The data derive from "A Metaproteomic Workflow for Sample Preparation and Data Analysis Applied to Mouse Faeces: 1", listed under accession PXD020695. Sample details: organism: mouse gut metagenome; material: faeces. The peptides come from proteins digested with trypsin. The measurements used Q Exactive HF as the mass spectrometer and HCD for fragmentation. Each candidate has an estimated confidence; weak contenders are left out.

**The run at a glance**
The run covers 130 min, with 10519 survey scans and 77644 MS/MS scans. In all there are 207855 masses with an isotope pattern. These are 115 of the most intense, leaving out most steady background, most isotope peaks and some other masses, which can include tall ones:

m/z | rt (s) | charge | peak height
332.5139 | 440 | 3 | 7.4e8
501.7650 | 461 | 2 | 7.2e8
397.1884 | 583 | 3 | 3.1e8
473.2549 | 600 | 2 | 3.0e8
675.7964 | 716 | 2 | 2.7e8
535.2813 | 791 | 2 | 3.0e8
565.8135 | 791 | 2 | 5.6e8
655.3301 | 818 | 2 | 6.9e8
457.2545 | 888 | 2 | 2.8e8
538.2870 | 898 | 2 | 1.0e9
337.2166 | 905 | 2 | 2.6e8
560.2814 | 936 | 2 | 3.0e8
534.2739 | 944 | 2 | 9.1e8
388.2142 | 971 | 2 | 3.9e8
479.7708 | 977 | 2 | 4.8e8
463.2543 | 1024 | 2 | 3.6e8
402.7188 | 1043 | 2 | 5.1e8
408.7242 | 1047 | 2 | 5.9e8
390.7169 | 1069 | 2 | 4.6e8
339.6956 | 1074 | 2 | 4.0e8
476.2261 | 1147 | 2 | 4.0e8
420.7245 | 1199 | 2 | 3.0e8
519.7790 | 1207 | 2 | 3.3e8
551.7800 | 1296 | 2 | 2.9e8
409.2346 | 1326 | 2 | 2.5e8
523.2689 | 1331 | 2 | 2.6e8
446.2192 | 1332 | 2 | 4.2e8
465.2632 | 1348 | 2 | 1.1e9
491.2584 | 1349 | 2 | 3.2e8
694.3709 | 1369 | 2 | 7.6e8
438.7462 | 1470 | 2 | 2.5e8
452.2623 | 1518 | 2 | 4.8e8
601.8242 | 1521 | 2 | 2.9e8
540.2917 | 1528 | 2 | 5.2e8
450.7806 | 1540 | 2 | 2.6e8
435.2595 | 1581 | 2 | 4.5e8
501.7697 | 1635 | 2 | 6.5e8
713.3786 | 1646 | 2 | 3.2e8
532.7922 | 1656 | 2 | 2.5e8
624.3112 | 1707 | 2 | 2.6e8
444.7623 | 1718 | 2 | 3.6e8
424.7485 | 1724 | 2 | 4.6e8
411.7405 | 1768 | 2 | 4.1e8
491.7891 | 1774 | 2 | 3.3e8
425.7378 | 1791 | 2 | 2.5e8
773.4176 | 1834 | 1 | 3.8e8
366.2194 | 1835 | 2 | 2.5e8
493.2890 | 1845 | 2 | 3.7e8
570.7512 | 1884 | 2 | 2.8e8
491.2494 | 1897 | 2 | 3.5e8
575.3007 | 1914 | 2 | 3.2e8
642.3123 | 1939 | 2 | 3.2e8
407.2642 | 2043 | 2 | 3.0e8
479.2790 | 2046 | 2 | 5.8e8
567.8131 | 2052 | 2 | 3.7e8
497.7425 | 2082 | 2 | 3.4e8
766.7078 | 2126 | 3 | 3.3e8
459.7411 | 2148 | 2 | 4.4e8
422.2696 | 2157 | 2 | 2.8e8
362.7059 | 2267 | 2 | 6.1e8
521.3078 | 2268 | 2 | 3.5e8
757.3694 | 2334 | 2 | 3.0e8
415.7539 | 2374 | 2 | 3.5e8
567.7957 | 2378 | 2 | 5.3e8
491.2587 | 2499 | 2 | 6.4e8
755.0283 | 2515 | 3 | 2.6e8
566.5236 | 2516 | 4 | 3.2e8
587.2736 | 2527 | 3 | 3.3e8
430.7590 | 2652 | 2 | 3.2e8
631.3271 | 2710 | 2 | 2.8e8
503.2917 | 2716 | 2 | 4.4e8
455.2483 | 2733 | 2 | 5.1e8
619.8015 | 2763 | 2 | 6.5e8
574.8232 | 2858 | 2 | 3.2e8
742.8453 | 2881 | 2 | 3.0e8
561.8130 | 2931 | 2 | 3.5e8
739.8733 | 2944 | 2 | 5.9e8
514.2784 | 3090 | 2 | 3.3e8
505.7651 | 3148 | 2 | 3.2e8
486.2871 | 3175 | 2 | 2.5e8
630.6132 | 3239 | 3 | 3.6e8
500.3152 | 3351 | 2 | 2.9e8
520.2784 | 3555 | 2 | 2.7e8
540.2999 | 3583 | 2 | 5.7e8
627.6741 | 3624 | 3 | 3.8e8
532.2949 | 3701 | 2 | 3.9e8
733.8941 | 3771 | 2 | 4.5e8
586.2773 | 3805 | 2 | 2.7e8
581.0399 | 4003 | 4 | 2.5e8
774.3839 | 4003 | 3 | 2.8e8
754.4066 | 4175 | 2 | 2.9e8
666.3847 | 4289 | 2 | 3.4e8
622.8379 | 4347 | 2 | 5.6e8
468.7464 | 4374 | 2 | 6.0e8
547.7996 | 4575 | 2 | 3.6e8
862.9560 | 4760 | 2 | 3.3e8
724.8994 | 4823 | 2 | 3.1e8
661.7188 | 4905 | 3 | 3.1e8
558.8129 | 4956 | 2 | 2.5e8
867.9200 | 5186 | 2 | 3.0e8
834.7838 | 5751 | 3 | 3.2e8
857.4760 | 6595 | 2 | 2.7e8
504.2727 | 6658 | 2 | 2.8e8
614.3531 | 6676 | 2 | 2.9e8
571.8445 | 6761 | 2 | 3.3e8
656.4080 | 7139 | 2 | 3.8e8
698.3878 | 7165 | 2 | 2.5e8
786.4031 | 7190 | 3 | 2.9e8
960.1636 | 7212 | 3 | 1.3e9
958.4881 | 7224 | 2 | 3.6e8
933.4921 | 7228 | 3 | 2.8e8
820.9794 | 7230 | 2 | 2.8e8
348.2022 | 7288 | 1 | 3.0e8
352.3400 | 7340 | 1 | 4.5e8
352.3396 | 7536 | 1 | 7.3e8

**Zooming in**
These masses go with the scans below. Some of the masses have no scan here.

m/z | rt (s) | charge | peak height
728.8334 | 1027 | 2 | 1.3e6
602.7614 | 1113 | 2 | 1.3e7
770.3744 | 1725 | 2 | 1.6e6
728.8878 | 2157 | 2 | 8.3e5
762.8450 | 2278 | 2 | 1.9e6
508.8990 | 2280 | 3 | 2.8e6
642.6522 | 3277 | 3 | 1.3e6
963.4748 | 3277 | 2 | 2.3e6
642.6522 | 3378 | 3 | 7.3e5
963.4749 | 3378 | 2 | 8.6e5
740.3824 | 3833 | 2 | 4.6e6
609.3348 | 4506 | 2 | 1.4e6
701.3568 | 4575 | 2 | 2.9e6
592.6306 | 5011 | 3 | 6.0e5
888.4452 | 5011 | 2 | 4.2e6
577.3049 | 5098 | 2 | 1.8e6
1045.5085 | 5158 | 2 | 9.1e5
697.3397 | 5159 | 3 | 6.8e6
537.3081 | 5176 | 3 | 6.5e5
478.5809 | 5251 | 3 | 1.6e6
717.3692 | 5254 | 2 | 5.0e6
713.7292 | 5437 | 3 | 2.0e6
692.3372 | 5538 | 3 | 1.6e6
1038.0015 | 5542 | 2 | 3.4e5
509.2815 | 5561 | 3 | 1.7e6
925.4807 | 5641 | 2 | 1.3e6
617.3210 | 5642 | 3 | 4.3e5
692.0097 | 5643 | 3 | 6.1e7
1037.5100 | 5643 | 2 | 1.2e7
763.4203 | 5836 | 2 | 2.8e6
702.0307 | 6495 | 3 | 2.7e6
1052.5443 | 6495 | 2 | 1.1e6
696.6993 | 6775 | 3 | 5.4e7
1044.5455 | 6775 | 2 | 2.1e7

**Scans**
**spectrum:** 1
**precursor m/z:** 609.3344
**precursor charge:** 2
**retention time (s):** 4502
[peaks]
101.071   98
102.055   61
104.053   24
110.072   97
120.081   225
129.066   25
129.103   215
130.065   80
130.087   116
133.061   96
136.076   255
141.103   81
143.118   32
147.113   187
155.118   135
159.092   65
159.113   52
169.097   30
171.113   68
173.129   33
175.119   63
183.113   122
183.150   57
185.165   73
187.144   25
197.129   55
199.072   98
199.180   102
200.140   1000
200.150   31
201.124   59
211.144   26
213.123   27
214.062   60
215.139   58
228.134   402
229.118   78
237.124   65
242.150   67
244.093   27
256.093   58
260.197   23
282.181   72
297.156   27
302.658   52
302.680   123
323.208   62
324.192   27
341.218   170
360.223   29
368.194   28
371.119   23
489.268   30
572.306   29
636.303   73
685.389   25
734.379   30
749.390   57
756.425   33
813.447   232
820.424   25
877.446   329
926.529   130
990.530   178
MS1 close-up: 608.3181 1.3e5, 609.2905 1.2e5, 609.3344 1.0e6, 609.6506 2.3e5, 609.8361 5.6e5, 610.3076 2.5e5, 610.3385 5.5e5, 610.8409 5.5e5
Top hit: NLLGALM[Oxidation]ENVK [0.99]
Fragment matches: y1 (147.113) | y3 (360.223) | y4 (489.268) | y5 (636.303) | y6 (749.390) | y7 (820.424) | y8 (877.446) | y9 (990.530) | b2 (228.134) | b3 (341.218) | y1-H2O (129.103) | y1-NH3 (130.087) | y5-CH4SO (572.306) | y6-CH4SO (685.389) | y7-CH4SO (756.425) | y8-CH4SO (813.447) | y9-CH4SO (926.529) | b3-H2O (323.208) | b3-NH3 (324.192) | a2 (200.140) | internal GA-CO (101.071) | internal GA (129.066) | internal LG-CO (143.118) | internal LG (171.113) | internal LGA (242.150) | internal EN (244.093) | Imm-E (102.055) | Imm-M (104.053)

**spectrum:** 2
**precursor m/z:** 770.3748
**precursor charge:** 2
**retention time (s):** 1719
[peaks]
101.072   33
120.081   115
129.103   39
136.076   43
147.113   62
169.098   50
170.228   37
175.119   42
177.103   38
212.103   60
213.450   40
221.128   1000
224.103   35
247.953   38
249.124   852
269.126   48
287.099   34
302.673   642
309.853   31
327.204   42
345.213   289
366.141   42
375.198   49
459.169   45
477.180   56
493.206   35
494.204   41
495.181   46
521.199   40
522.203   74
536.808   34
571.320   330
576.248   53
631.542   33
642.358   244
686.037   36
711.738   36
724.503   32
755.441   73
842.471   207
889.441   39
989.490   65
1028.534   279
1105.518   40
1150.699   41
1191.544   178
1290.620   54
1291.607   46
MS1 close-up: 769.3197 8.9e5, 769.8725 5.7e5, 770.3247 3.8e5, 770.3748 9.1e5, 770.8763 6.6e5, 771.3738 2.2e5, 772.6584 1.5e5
Top hit: TFVSDTDASGNVPTK as its M+1 isotope [0.80]
Fragment matches: y1 (147.113) | y3 (345.213) | y10 (989.490) | y12 (1191.544) | y13 (1290.620) | b2 (249.124) | y1-H2O (129.103) | y3-H2O (327.204) | a2 (221.128) | Imm-F (120.081)

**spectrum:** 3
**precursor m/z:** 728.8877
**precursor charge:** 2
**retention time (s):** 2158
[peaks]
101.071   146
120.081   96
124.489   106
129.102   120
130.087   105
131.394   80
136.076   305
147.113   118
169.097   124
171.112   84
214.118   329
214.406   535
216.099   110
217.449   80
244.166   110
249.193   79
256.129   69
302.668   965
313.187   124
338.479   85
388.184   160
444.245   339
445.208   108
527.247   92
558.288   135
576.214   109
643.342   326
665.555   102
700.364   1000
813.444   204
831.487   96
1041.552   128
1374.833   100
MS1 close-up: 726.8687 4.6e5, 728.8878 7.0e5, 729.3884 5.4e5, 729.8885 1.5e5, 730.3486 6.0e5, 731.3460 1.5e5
Top hit: VNTTDLIGPSSQPK [0.99]
Fragment matches: y1 (147.113) | y2 (244.166) | y6 (643.342) | y7 (700.364) | y8 (813.444) | y10 (1041.552) | b2 (214.118) | y1-H2O (129.102) | y1-NH3 (130.087) | Imm-Q (101.071)

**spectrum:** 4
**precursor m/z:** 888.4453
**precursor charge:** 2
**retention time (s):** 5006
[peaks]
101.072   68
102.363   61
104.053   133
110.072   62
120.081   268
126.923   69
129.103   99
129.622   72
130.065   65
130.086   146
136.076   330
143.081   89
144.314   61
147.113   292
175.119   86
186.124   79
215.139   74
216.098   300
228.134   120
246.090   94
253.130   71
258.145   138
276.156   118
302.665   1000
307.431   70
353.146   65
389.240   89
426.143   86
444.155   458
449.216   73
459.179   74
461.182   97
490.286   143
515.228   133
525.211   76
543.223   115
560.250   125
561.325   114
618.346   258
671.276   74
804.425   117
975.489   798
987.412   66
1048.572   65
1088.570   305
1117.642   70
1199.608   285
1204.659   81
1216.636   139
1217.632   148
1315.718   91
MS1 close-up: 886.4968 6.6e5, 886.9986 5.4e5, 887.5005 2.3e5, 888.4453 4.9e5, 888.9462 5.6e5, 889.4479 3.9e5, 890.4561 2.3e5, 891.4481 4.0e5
Top hit: AGSMNVQLGNWGATLEK [0.99]
Fragment matches: y1 (147.113) | y2 (276.156) | y3 (389.240) | y4 (490.286) | y5 (561.325) | y6 (618.346) | y7 (804.425) | y9 (975.489) | y10 (1088.570) | y11 (1216.636) | b3 (216.098) | b5 (461.182) | b6 (560.250) | y1-H2O (129.103) | y1-NH3 (130.086) | y2-H2O (258.145) | y11-NH3 (1199.608) | b5-NH3 (444.155) | b6-NH3 (543.223) | b7-NH3 (671.276) | a2 (101.072) | internal TL (215.139) | internal VQ (228.134) | internal MN (246.090) | Imm-M (104.053) | y11 isotope (1217.632)

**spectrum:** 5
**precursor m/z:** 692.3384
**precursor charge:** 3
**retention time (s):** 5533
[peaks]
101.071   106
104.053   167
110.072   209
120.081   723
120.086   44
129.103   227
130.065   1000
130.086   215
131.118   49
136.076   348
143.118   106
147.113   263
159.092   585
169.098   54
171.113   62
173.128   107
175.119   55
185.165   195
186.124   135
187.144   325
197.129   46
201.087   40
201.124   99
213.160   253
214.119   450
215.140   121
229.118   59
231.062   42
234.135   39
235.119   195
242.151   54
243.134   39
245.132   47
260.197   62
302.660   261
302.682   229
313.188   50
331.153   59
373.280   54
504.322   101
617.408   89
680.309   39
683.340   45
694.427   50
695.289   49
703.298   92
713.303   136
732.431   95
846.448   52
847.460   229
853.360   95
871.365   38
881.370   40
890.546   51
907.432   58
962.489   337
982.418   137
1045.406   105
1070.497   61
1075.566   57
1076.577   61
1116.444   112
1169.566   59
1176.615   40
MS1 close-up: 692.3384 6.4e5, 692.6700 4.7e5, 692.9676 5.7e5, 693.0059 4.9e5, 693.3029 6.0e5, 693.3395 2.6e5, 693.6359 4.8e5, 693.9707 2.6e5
Top hit: HPNYNSWTLDN[Deamidated]DIMLIK [0.99]
Fragment matches: y1 (147.113) | y2 (260.197) | y3 (373.280) | y3++ (187.144) | y4 (504.322) | y5 (617.408) | y6 (732.431) | y7 (847.460) | y8 (962.489) | y9 (1075.566) | y10 (1176.615) | b2 (235.119) | b6 (713.303) | y1-H2O (129.103) | y1-NH3 (130.086) | b3-H2O (331.153) | b6-H2O (695.289) | b7-H2O (881.370) | b8-H2O (982.418) | internal TL-H2O (197.129) | internal LD-CO (201.124) | internal TL (215.140) | internal LD (229.118) | internal DN[Deamidated] (231.062) | internal IM (245.132) | Imm-M (104.053) | Imm-H (110.072) | Imm-Y (136.076) | Imm-W (159.092) | y9 isotope (1076.577)

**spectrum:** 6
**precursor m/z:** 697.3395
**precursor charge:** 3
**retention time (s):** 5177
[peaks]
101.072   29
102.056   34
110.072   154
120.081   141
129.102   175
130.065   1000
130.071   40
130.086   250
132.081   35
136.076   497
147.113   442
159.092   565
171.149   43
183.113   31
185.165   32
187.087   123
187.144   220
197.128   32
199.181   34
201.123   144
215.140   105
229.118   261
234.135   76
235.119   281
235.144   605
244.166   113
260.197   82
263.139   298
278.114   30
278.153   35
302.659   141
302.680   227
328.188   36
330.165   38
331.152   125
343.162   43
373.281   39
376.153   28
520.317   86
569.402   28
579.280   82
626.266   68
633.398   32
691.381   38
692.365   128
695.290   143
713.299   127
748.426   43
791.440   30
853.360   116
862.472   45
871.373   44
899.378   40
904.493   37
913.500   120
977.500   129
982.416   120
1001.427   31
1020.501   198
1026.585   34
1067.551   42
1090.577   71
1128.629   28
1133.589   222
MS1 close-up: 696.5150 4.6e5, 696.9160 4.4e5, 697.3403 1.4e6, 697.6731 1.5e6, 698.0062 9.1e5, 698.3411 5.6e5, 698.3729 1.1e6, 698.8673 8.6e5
Compared with scan 5, the neutral mass is about 15.00 Da heavier. Recurring here: that scan's b2, b6, y1, y2, y3 and y3++. Moved by the same mass: scan 5's y7 to 862.472, y8 to 977.500, y9 to 1090.577.
Top hit: HPNYNSWTLDNDIM[Oxidation]LIK [0.99]
Fragment matches: y1 (147.113) | y2 (260.197) | y3 (373.281) | y3++ (187.144) | y4 (520.317) | y5 (633.398) | y6 (748.426) | y7 (862.472) | y8 (977.500) | y9 (1090.577) | b2 (235.119) | b5 (626.266) | b6 (713.299) | b7 (899.378) | y1-H2O (129.102) | y1-NH3 (130.086) | y5-CH4SO (569.402) | y8-CH4SO (913.500) | y9-CH4SO (1026.585) | b3-H2O (331.152) | b6-H2O (695.290) | b8-H2O (982.416) | internal TL-H2O (197.128) | internal LD-CO (201.123) | internal TL (215.140) | internal LD (229.118) | internal NY (278.114) | internal TLD (330.165) | internal LDN (343.162) | internal DIM[Oxidation] (376.153) | Imm-H (110.072) | Imm-Y (136.076) | Imm-W (159.092)

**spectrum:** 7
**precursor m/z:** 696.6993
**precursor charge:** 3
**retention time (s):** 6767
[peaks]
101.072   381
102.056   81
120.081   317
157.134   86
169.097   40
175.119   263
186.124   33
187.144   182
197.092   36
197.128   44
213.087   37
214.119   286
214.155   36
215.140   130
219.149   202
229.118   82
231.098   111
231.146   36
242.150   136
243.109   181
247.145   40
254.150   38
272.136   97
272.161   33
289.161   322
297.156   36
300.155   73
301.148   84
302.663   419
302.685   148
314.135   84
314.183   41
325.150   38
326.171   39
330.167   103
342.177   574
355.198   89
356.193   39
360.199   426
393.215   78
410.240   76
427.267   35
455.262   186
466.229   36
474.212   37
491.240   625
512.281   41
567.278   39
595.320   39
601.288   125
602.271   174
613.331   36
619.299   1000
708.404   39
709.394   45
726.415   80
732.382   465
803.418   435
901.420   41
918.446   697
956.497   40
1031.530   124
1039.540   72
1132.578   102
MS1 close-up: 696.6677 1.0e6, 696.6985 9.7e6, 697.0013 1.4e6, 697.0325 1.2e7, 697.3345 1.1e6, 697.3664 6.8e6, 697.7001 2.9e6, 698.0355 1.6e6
Top hit: VNQIGTLTETLDAIQMANR [0.99]
Fragment matches: y1 (175.119) | y2 (289.161) | y3 (360.199) | y4 (491.240) | y5 (619.299) | y6 (732.382) | y7 (803.418) | y8 (918.446) | y9 (1031.530) | y10 (1132.578) | b2 (214.119) | b3 (342.177) | b4 (455.262) | b5 (512.281) | b6 (613.331) | b7 (726.415) | b9 (956.497) | y2-NH3 (272.136) | y4-NH3 (474.212) | y5-NH3 (602.271) | y8-NH3 (901.420) | b2-NH3 (197.092) | b3-NH3 (325.150) | b6-H2O (595.320) | b7-H2O (708.404) | b7-NH3 (709.394) | b10-H2O (1039.540) | a2 (186.124) | a3 (314.183) | a4 (427.267) | internal TL-CO (187.144) | internal TL-H2O (197.128) | internal TE-H2O (213.087) | internal QI-CO (214.155) | internal TL (215.140) | internal LD (229.118) | internal TE (231.098) | internal QI (242.150) | internal NQ (243.109) | internal IGT-H2O (254.150) | internal IGT (272.161) | internal LDA (300.155) | internal TLD (330.167) | internal NQI (356.193) | Imm-Q (101.072) | Imm-E (102.056)

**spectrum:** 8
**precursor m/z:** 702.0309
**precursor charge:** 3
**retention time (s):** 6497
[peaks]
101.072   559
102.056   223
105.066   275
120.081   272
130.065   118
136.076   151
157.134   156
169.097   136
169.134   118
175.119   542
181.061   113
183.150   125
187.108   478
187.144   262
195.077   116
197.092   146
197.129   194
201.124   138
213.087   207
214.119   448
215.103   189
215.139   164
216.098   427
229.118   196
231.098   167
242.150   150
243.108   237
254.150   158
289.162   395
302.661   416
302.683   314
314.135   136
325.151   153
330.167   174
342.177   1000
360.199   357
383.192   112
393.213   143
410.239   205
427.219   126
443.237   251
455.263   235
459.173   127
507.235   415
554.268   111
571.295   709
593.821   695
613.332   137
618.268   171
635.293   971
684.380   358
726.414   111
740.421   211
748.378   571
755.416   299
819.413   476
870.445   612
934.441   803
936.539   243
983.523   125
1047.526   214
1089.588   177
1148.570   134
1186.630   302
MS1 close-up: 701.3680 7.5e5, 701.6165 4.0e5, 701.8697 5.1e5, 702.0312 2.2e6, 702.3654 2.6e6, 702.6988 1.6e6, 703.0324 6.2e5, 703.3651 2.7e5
Against scan 7, the neutral mass is about 15.99 Da heavier. The peaks in common include that scan's b2, b3, b4, b6, b7, y1, y2 and y3. Moved by the same mass: scan 7's y4 to 507.235, y5 to 635.293, y6 to 748.378, y7 to 819.413, y8 to 934.441.
Top hit: VNQIGTLTETLDAIQM[Oxidation]ANR [0.99]
Fragment matches: y1 (175.119) | y2 (289.162) | y3 (360.199) | y4 (507.235) | y5 (635.293) | y6 (748.378) | y7 (819.413) | y8 (934.441) | y9 (1047.526) | y10 (1148.570) | b2 (214.119) | b3 (342.177) | b4 (455.263) | b6 (613.332) | b7 (726.414) | y4-CH4SO (443.237) | y5-CH4SO (571.295) | y5-NH3 (618.268) | y6-CH4SO (684.380) | y7-CH4SO (755.416) | y8-CH4SO (870.445) | y9-CH4SO (983.523) | b2-NH3 (197.092) | b3-NH3 (325.151) | internal TLD (330.167) | Imm-Q (101.072) | Imm-E (102.056)

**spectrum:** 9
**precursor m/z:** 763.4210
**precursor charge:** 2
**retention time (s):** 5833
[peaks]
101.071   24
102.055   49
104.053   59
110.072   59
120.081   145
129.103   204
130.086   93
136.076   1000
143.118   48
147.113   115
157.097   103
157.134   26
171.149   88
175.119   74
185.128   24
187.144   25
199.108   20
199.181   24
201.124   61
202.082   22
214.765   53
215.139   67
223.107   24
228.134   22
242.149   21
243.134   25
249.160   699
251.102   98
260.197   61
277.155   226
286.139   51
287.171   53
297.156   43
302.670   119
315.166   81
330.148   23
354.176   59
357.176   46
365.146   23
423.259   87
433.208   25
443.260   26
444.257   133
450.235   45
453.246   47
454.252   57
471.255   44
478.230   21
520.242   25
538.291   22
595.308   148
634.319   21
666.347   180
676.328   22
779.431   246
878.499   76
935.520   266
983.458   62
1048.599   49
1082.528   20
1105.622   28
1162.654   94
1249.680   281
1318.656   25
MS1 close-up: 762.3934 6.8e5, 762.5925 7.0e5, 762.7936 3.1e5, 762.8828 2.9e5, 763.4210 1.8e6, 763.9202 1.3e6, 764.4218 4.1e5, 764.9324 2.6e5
Top hit: IYSGGLGVLAGDYIK [0.65]; IYSGGLGVLAGDYLK [0.35]
Fragment matches under the best match: y1 (147.113) | y2 (260.197) | y3 (423.259) | y4 (538.291) | y5 (595.308) | y6 (666.347) | y7 (779.431) | y8 (878.499) | y9 (935.520) | y10 (1048.599) | y11 (1105.622) | y12 (1162.654) | y13 (1249.680) | b2 (277.155) | b5 (478.230) | y1-H2O (129.103) | y1-NH3 (130.086) | a2 (249.160) | a5 (450.235) | internal GV (157.097) | internal LA-CO (157.134) | internal LA (185.128) | internal SGG (202.082) | internal YS-CO (223.107) | internal GGL (228.134) | internal LAG (242.149) | internal YS (251.102) | internal SGGL (315.166) | internal LAGD (357.176) | internal YSGG (365.146) | Imm-Y (136.076)

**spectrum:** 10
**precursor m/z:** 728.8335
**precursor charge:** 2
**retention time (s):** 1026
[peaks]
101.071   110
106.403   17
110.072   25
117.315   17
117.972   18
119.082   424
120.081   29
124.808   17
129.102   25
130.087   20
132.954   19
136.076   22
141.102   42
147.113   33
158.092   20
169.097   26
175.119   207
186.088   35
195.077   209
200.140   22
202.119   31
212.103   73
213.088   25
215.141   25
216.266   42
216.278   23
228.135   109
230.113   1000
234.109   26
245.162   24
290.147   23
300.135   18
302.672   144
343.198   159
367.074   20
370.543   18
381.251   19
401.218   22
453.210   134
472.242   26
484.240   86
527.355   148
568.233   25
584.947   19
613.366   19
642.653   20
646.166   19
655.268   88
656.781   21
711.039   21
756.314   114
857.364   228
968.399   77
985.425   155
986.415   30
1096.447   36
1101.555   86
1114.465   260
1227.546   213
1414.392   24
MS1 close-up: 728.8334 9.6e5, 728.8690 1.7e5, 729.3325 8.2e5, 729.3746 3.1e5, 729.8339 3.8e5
Top hit: TQIEQTTSDYDR [0.99]
Fragment matches: y1 (175.119) | y2 (290.147) | y3 (453.210) | y4 (568.233) | y5 (655.268) | y6 (756.314) | y7 (857.364) | y8 (985.425) | y9 (1114.465) | y10 (1227.546) | b2 (230.113) | b3 (343.198) | b4 (472.242) | y1-NH3 (158.092) | y8-NH3 (968.399) | y9-H2O (1096.447) | b2-H2O (212.103) | b2-NH3 (213.088) | a2 (202.119) | Imm-Q (101.071) | Imm-Y (136.076)

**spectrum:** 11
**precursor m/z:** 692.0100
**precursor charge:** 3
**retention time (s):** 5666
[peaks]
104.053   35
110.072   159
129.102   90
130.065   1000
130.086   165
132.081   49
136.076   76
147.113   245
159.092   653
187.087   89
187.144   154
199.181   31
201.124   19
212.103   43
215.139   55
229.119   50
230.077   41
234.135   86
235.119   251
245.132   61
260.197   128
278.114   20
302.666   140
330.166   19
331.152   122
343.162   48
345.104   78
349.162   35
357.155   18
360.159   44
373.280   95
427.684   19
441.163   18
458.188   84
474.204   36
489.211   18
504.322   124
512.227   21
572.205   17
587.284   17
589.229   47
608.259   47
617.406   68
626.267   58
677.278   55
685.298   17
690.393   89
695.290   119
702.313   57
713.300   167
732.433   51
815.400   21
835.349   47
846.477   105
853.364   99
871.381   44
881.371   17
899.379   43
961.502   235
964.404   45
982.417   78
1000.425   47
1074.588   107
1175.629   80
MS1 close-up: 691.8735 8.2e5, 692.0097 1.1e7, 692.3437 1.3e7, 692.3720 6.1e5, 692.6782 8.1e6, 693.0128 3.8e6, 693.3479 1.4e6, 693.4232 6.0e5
Against scan 5, the neutral mass is about 0.99 Da lighter. Recurring here: that scan's b6, y1, y2, y3, y3++, y4, y5 and y6. Shifted by that mass: scan 5's y7 to 846.477, y8 to 961.502, y9 to 1074.588, y10 to 1175.629.
Top hit: HPNYNSWTLDNDIMLIK [0.99]
Fragment matches: y1 (147.113) | y2 (260.197) | y3 (373.280) | y3++ (187.144) | y4 (504.322) | y5 (617.406) | y6 (732.433) | y7 (846.477) | y8 (961.502) | y9 (1074.588) | y10 (1175.629) | b2 (235.119) | b3 (349.162) | b4 (512.227) | b5 (626.267) | b6 (713.300) | b6++ (357.155) | b7 (899.379) | b8 (1000.425) | y1-H2O (129.102) | y1-NH3 (130.086) | b3-H2O (331.152) | b5-H2O (608.259) | b6-H2O (695.290) | b7-H2O (881.371) | b8-H2O (982.417) | a7 (871.381) | internal LD-CO (201.124) | internal PN (212.103) | internal TL (215.139) | internal LD (229.119) | internal DN (230.077) | internal IM (245.132) | internal NY (278.114) | internal TLD (330.166) | internal LDN (343.162) | internal DND (345.104) | internal DIM (360.159) | internal LDND (458.188) | internal NDIM (474.204) | internal PNYN (489.211) | Imm-M (104.053) | Imm-H (110.072) | Imm-Y (136.076) | Imm-W (159.092)

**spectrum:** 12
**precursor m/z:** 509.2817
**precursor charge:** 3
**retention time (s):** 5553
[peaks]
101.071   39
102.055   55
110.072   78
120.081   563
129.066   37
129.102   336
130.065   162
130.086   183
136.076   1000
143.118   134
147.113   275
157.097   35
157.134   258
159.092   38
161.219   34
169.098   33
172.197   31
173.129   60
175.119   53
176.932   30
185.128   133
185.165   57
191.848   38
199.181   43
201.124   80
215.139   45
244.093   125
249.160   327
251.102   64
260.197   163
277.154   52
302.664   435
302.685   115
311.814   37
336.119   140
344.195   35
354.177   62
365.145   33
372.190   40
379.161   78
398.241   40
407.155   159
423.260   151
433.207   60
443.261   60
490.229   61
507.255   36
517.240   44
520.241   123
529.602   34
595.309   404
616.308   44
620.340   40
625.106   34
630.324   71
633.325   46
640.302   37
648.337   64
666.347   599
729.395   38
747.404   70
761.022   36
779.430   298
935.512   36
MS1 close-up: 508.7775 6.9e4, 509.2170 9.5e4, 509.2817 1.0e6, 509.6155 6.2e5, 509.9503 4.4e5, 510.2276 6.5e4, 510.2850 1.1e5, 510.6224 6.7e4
Top hit: IYSGGLGVLAGDYIK [0.65]; IYSGGLGVLAGDYLK [0.35]
Fragment matches under the best match: y1 (147.113) | y2 (260.197) | y3 (423.260) | y5 (595.309) | y6 (666.347) | y7 (779.430) | y9 (935.512) | b2 (277.154) | b7 (648.337) | b8 (747.404) | y1-H2O (129.102) | y1-NH3 (130.086) | b7-H2O (630.324) | b8-H2O (729.395) | a2 (249.160) | a7 (620.340) | internal AG-CO (101.071) | internal AG (129.066) | internal GV (157.097) | internal LA-CO (157.134) | internal LA (185.128) | internal AGD (244.093) | internal YS (251.102) | internal GDY (336.119) | internal YSGG (365.145) | internal AGDY (407.155) | Imm-Y (136.076)

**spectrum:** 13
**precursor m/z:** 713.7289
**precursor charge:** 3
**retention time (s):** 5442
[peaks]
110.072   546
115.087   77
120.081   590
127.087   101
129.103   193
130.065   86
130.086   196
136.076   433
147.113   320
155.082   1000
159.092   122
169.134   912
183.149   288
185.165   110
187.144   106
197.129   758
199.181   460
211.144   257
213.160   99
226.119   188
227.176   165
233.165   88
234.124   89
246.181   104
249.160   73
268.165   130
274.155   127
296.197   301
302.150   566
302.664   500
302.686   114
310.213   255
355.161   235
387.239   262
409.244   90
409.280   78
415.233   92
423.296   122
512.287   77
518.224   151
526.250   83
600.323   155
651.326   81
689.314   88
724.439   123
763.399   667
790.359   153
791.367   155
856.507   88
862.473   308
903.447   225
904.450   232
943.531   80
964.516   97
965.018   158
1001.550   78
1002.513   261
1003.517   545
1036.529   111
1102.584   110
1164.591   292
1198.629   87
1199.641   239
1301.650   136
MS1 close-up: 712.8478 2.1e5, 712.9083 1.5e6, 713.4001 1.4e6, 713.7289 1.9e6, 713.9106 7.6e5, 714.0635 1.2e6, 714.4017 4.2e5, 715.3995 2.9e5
Top hit: LPGFPIVLHGSSSVPQEFVK as its M+1 isotope [0.99]
Fragment matches: y1 (147.113) | y2 (246.181) | y3++ (197.129) | y11 (1164.591) | y12 (1301.650) | y12++ (651.326) | y16++ (862.473) | y18++ (964.516) | b2 (211.144) | b3 (268.165) | b4 (415.233) | b5 (512.287) | b7 (724.439) | y1-H2O (129.103) | y1-NH3 (130.086) | y9-NH3 (1003.517) | a2 (183.149) | a4 (387.239) | internal PGF (302.150) | internal PIV (310.213) | internal PQE (355.161) | internal PIVL (423.296) | Imm-H (110.072) | Imm-F (120.081) | y18++ isotope (965.018)

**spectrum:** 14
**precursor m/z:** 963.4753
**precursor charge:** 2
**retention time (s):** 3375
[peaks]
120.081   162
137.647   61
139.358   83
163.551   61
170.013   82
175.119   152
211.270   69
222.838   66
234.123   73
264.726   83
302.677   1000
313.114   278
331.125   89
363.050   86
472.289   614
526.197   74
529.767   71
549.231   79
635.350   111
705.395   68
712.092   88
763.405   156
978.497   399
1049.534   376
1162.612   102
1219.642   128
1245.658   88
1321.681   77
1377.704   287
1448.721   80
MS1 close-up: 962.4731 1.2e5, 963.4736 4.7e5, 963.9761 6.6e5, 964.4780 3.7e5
Top hit: ESNFAGTGLASQGAYPTVR [0.99]
Fragment matches: y1 (175.119) | y4 (472.289) | y5 (635.350) | y7 (763.405) | y9 (978.497) | y10 (1049.534) | y11 (1162.612) | y12 (1219.642) | y14 (1377.704) | y15 (1448.721) | b3 (331.125) | b5 (549.231) | b3-H2O (313.114) | Imm-F (120.081)

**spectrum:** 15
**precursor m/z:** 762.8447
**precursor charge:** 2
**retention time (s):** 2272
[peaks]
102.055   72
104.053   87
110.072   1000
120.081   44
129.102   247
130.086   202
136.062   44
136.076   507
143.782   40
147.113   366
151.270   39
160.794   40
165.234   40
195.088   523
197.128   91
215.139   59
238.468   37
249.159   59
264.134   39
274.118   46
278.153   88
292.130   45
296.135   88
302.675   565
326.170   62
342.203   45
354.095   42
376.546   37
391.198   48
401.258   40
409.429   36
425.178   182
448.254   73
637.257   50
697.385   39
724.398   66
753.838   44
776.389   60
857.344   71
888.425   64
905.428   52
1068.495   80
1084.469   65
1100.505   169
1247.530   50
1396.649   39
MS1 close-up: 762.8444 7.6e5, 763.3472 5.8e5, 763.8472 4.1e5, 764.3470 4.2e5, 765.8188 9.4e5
Top hit: HGTEPDGYINYMK [0.99]
Fragment matches: y1 (147.113) | y2 (278.153) | y7 (888.425) | y9 (1100.505) | b2 (195.088) | b3 (296.135) | b4 (425.178) | b6 (637.257) | b8 (857.344) | b10 (1084.469) | b11 (1247.530) | y1-H2O (129.102) | y1-NH3 (130.086) | p-H2O++ (753.838) | internal YIN (391.198) | Imm-E (102.055) | Imm-M (104.053) | Imm-H (110.072) | Imm-Y (136.076)

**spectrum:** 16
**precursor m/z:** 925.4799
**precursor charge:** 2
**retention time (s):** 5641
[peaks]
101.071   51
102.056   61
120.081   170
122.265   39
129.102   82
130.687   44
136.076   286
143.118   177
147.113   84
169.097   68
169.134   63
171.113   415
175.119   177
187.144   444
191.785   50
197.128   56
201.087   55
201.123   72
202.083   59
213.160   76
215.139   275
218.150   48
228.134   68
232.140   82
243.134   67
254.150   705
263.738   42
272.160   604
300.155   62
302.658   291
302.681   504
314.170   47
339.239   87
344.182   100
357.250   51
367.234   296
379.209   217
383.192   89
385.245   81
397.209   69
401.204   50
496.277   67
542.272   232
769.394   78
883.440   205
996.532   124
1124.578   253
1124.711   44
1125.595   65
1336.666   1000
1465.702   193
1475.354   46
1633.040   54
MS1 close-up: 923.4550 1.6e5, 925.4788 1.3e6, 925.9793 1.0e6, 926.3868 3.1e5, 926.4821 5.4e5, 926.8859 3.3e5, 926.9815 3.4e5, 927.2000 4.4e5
Top hit: AVTIEPDGALNNLYFGR [0.99]
Fragment matches: y1 (175.119) | y2 (232.140) | y3 (379.209) | y4 (542.272) | y6 (769.394) | y7 (883.440) | y8 (996.532) | y10 (1124.578) | y12 (1336.666) | y13 (1465.702) | b2 (171.113) | b3 (272.160) | b4 (385.245) | b3-H2O (254.150) | b4-H2O (367.234) | b5-H2O (496.277) | a2 (143.118) | a4 (357.250) | internal TI-CO (187.144) | internal TI-H2O (197.128) | internal VT (201.123) | internal TI (215.139) | internal LN (228.134) | internal IE (243.134) | internal TIE (344.182) | Imm-E (102.056) | Imm-F (120.081) | Imm-Y (136.076)

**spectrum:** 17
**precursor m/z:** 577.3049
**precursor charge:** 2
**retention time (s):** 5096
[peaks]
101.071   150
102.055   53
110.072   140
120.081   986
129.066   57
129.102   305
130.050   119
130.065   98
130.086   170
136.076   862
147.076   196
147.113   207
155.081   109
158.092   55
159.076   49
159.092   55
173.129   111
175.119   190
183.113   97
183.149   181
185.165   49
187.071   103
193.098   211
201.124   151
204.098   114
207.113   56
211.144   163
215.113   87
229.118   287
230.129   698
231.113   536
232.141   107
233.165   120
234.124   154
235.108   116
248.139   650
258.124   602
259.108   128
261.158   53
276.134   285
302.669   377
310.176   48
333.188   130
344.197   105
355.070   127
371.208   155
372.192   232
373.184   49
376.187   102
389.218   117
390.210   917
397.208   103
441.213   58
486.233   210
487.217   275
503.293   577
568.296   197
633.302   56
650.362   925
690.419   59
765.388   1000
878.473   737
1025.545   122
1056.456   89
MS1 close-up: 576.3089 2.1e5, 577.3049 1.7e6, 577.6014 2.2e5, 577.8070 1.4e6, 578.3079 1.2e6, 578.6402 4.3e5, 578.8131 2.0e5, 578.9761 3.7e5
Top hit: QFIDFLGTGR [0.99]
Fragment matches: y1 (175.119) | y2 (232.141) | y3 (333.188) | y4 (390.210) | y5 (503.293) | y6 (650.362) | y7 (765.388) | y8 (878.473) | y9 (1025.545) | b2 (276.134) | b3 (389.218) | y1-NH3 (158.092) | y2-NH3 (215.113) | y4-NH3 (373.184) | b2-H2O (258.124) | b2-NH3 (259.108) | b3-H2O (371.208) | b3-NH3 (372.192) | b4-H2O (486.233) | b4-NH3 (487.217) | b5-H2O (633.302) | a1 (101.071) | a2 (248.139) | p-H2O++ (568.296) | internal GT (159.076) | internal ID-CO (201.124) | internal ID (229.118) | internal FI-CO (233.165) | internal FI (261.158) | internal FID (376.187) | Imm-F (120.081)

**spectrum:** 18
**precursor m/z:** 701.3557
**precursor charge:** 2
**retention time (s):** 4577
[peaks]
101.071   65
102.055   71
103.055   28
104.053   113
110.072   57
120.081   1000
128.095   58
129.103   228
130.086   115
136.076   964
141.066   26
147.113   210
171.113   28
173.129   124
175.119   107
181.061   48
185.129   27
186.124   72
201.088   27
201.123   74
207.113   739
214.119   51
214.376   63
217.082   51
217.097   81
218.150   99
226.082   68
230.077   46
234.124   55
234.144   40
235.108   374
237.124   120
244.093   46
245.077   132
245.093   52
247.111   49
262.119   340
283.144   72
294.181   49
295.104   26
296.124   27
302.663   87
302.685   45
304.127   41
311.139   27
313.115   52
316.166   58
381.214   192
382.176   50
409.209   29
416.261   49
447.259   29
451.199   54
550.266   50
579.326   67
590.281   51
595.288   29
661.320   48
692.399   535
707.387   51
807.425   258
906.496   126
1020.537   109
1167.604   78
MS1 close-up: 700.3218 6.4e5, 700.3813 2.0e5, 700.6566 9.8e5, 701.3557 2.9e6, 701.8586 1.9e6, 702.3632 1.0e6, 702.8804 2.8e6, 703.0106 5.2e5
Top hit: AYFNVDPTLYAK [0.99]
Fragment matches: y1 (147.113) | y2 (218.150) | y3 (381.214) | y6 (692.399) | y7 (807.425) | y8 (906.496) | y9 (1020.537) | y10 (1167.604) | b2 (235.108) | b3 (382.176) | b5 (595.288) | y1-H2O (129.103) | y1-NH3 (130.086) | y2-NH3 (201.123) | b2-H2O (217.097) | a2 (207.113) | internal NV-CO (186.124) | internal NV (214.119) | internal FN-CO (234.124) | internal FN (262.119) | internal YF-CO (283.144) | internal YF (311.139) | Imm-F (120.081) | Imm-Y (136.076)

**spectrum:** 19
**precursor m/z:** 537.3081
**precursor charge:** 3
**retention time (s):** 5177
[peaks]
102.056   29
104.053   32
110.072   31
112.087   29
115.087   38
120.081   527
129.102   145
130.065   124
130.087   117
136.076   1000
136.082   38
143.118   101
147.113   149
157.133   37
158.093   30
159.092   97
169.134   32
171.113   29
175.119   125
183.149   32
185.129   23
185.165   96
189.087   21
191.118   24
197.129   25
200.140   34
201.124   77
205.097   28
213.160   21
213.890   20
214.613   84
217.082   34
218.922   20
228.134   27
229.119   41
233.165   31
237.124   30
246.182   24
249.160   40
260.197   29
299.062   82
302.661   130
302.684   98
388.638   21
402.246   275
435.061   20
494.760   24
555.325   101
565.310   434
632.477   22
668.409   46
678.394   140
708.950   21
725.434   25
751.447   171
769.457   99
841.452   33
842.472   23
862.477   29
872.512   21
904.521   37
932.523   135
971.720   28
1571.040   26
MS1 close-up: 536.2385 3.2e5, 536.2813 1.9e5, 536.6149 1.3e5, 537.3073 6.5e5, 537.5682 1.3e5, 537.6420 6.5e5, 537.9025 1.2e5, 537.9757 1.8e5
Top hit: RVEIGLTYIYGIGR [0.99]
Fragment matches: y1 (175.119) | y4 (402.246) | y5 (565.310) | y6 (678.394) | y7 (841.452) | b5 (555.325) | b6 (668.409) | b7 (769.457) | b8 (932.523) | y1-NH3 (158.093) | b2-NH3++ (120.081) | b7-H2O (751.447) | a8 (904.521) | internal IG-CO (143.118) | internal IG (171.113) | internal VE-CO (201.124) | internal GIG (228.134) | internal VE (229.119) | Imm-E (102.056) | Imm-R-NH3 (112.087) | Imm-Y (136.076)

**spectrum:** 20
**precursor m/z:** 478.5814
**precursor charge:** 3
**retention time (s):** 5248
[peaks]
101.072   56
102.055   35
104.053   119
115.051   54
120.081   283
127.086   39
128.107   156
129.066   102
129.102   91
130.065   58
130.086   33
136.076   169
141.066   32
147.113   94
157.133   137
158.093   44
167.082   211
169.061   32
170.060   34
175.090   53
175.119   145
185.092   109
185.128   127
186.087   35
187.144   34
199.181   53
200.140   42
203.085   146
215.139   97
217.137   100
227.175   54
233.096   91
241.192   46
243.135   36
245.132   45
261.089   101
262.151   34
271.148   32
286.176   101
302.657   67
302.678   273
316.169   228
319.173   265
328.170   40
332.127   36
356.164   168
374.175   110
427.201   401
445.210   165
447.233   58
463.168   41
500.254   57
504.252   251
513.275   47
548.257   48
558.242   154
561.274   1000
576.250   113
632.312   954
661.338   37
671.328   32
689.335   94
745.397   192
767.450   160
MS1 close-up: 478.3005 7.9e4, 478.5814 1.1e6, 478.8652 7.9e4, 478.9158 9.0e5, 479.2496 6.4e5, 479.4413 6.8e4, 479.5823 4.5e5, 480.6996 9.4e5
Top hit: EMIAMLLAGGQGSR [0.99]
Fragment matches: y1 (175.119) | y2 (262.151) | y3 (319.173) | y4 (447.233) | y5 (504.252) | y6 (561.274) | y7 (632.312) | y8 (745.397) | b2 (261.089) | b3 (374.175) | b4 (445.210) | b5 (576.250) | b6 (689.335) | y1-NH3 (158.093) | b3-H2O (356.164) | b4-H2O (427.201) | b5-H2O (558.242) | b6-H2O (671.328) | a1 (102.055) | a2 (233.096) | a5 (548.257) | a6 (661.338) | internal GG (115.051) | internal AG (129.066) | internal IA-CO (157.133) | internal AM-CO (175.090) | internal IA (185.128) | internal GQ (186.087) | internal LL-CO (199.181) | internal AM (203.085) | internal MI-CO (217.137) | internal LL (227.175) | internal MI (245.132) | internal MIA (316.169) | Imm-Q (101.072) | Imm-M (104.053)

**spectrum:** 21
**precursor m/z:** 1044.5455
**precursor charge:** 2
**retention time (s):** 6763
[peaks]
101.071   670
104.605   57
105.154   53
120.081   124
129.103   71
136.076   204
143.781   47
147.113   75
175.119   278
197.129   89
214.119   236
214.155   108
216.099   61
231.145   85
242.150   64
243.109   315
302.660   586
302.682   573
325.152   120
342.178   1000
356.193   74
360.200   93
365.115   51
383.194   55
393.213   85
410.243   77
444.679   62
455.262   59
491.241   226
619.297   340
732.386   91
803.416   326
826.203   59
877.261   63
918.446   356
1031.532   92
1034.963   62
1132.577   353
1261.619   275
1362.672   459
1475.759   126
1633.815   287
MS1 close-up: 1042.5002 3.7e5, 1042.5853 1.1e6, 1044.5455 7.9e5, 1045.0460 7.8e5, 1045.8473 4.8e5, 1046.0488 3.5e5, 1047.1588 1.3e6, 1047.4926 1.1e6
The same neutral mass as scan 7, in a different charge state and at about the same time. Recurring here: scan 7's y3, y4, y5, y6, y7, y8, y9 and y10.
Top hit: VNQIGTLTETLDAIQMANR [0.99]
Fragment matches: y1 (175.119) | y3 (360.200) | y4 (491.241) | y5 (619.297) | y6 (732.386) | y7 (803.416) | y8 (918.446) | y9 (1031.532) | y10 (1132.577) | y11 (1261.619) | y12 (1362.672) | y13 (1475.759) | y15 (1633.815) | b2 (214.119) | b3 (342.178) | b4 (455.262) | b3-NH3 (325.152) | internal QI-CO (214.155) | internal QI (242.150) | internal NQ (243.109) | internal NQI (356.193) | Imm-Q (101.071)

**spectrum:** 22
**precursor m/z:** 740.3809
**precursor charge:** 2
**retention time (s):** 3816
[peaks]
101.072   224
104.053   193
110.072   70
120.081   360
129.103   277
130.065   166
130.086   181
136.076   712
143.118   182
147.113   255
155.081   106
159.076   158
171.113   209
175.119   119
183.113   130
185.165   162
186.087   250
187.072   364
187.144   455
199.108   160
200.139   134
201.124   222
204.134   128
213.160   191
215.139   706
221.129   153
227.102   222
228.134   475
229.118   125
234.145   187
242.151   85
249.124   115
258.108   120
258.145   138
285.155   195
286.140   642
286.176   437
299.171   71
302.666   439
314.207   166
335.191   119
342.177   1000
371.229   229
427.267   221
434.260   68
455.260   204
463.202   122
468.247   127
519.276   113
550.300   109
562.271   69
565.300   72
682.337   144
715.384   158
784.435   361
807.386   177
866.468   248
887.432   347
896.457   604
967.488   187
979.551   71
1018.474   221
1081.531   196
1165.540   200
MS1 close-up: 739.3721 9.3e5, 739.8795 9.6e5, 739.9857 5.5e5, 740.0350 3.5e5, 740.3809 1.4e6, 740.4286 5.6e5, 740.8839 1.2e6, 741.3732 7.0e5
Top hit: DAANQIAIYSIDGK as its M+1 isotope [0.90]
Fragment matches: y1 (147.113) | y2 (204.134) | y5 (519.276) | y6 (682.337) | y8 (866.468) | y9 (979.551) | b2 (187.072) | b3 (258.108) | y1-H2O (129.103) | y1-NH3 (130.086) | a2 (159.076) | Imm-Q (101.072) | Imm-Y (136.076)

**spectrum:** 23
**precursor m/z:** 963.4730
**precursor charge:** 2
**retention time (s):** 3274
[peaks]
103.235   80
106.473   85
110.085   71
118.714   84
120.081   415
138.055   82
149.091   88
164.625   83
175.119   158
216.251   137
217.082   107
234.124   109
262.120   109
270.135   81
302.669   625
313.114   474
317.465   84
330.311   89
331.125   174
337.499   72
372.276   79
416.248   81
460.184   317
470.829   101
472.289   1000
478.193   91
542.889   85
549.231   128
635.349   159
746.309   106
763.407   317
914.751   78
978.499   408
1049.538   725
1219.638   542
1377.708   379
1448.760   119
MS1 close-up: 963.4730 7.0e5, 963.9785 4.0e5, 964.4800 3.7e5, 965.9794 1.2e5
The same precursor as scan 14, but 2 min earlier. Recurring here: that scan's y1, y4, y5, y7, y9, y10, y12 and y14.
Top hit: ESNFAGTGLASQGAYPTVR [0.99]
Fragment matches: y1 (175.119) | y4 (472.289) | y5 (635.349) | y7 (763.407) | y9 (978.499) | y10 (1049.538) | y12 (1219.638) | y14 (1377.708) | y15 (1448.760) | b2 (217.082) | b3 (331.125) | b4 (478.193) | b5 (549.231) | b3-H2O (313.114) | b4-H2O (460.184) | b8-H2O (746.309) | internal NF-CO (234.124) | internal NF (262.120) | Imm-F (120.081)

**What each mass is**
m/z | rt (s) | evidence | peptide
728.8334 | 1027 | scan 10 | TQIEQTTSDYDR
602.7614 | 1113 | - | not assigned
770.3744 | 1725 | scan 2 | TFVSDTDASGNVPTK as its M+1 isotope (uncertain)
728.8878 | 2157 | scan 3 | VNTTDLIGPSSQPK
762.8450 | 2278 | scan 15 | HGTEPDGYINYMK
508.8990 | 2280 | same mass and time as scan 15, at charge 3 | HGTEPDGYINYMK
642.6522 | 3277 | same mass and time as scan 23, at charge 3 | ESNFAGTGLASQGAYPTVR
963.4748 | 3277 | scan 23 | ESNFAGTGLASQGAYPTVR
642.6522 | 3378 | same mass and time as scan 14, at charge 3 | ESNFAGTGLASQGAYPTVR
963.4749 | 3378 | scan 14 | ESNFAGTGLASQGAYPTVR
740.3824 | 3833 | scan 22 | DAANQIAIYSIDGK as its M+1 isotope
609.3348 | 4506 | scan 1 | NLLGALM[Oxidation]ENVK
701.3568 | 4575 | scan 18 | AYFNVDPTLYAK
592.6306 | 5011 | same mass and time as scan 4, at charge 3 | AGSMNVQLGNWGATLEK
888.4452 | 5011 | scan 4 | AGSMNVQLGNWGATLEK
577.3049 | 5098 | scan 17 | QFIDFLGTGR
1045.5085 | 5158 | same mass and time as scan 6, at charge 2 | HPNYNSWTLDNDIM[Oxidation]LIK
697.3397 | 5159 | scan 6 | HPNYNSWTLDNDIM[Oxidation]LIK
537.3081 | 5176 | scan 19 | RVEIGLTYIYGIGR
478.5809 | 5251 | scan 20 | EMIAMLLAGGQGSR
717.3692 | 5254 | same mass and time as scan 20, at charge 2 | EMIAMLLAGGQGSR
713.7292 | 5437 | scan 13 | LPGFPIVLHGSSSVPQEFVK as its M+1 isotope
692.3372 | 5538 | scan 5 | HPNYNSWTLDN[Deamidated]DIMLIK
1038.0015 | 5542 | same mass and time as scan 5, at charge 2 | HPNYNSWTLDN[Deamidated]DIMLIK
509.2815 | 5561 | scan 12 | IYSGGLGVLAGDYIK (I or L uncertain)
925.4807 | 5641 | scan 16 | AVTIEPDGALNNLYFGR
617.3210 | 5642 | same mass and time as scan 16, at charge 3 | AVTIEPDGALNNLYFGR
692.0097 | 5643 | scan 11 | HPNYNSWTLDNDIMLIK
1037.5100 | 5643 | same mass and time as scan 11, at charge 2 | HPNYNSWTLDNDIMLIK
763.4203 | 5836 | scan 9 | IYSGGLGVLAGDYIK (I or L uncertain)
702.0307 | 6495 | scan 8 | VNQIGTLTETLDAIQM[Oxidation]ANR
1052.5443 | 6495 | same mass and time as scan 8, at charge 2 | VNQIGTLTETLDAIQM[Oxidation]ANR
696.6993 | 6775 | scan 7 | VNQIGTLTETLDAIQMANR
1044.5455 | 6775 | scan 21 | VNQIGTLTETLDAIQMANR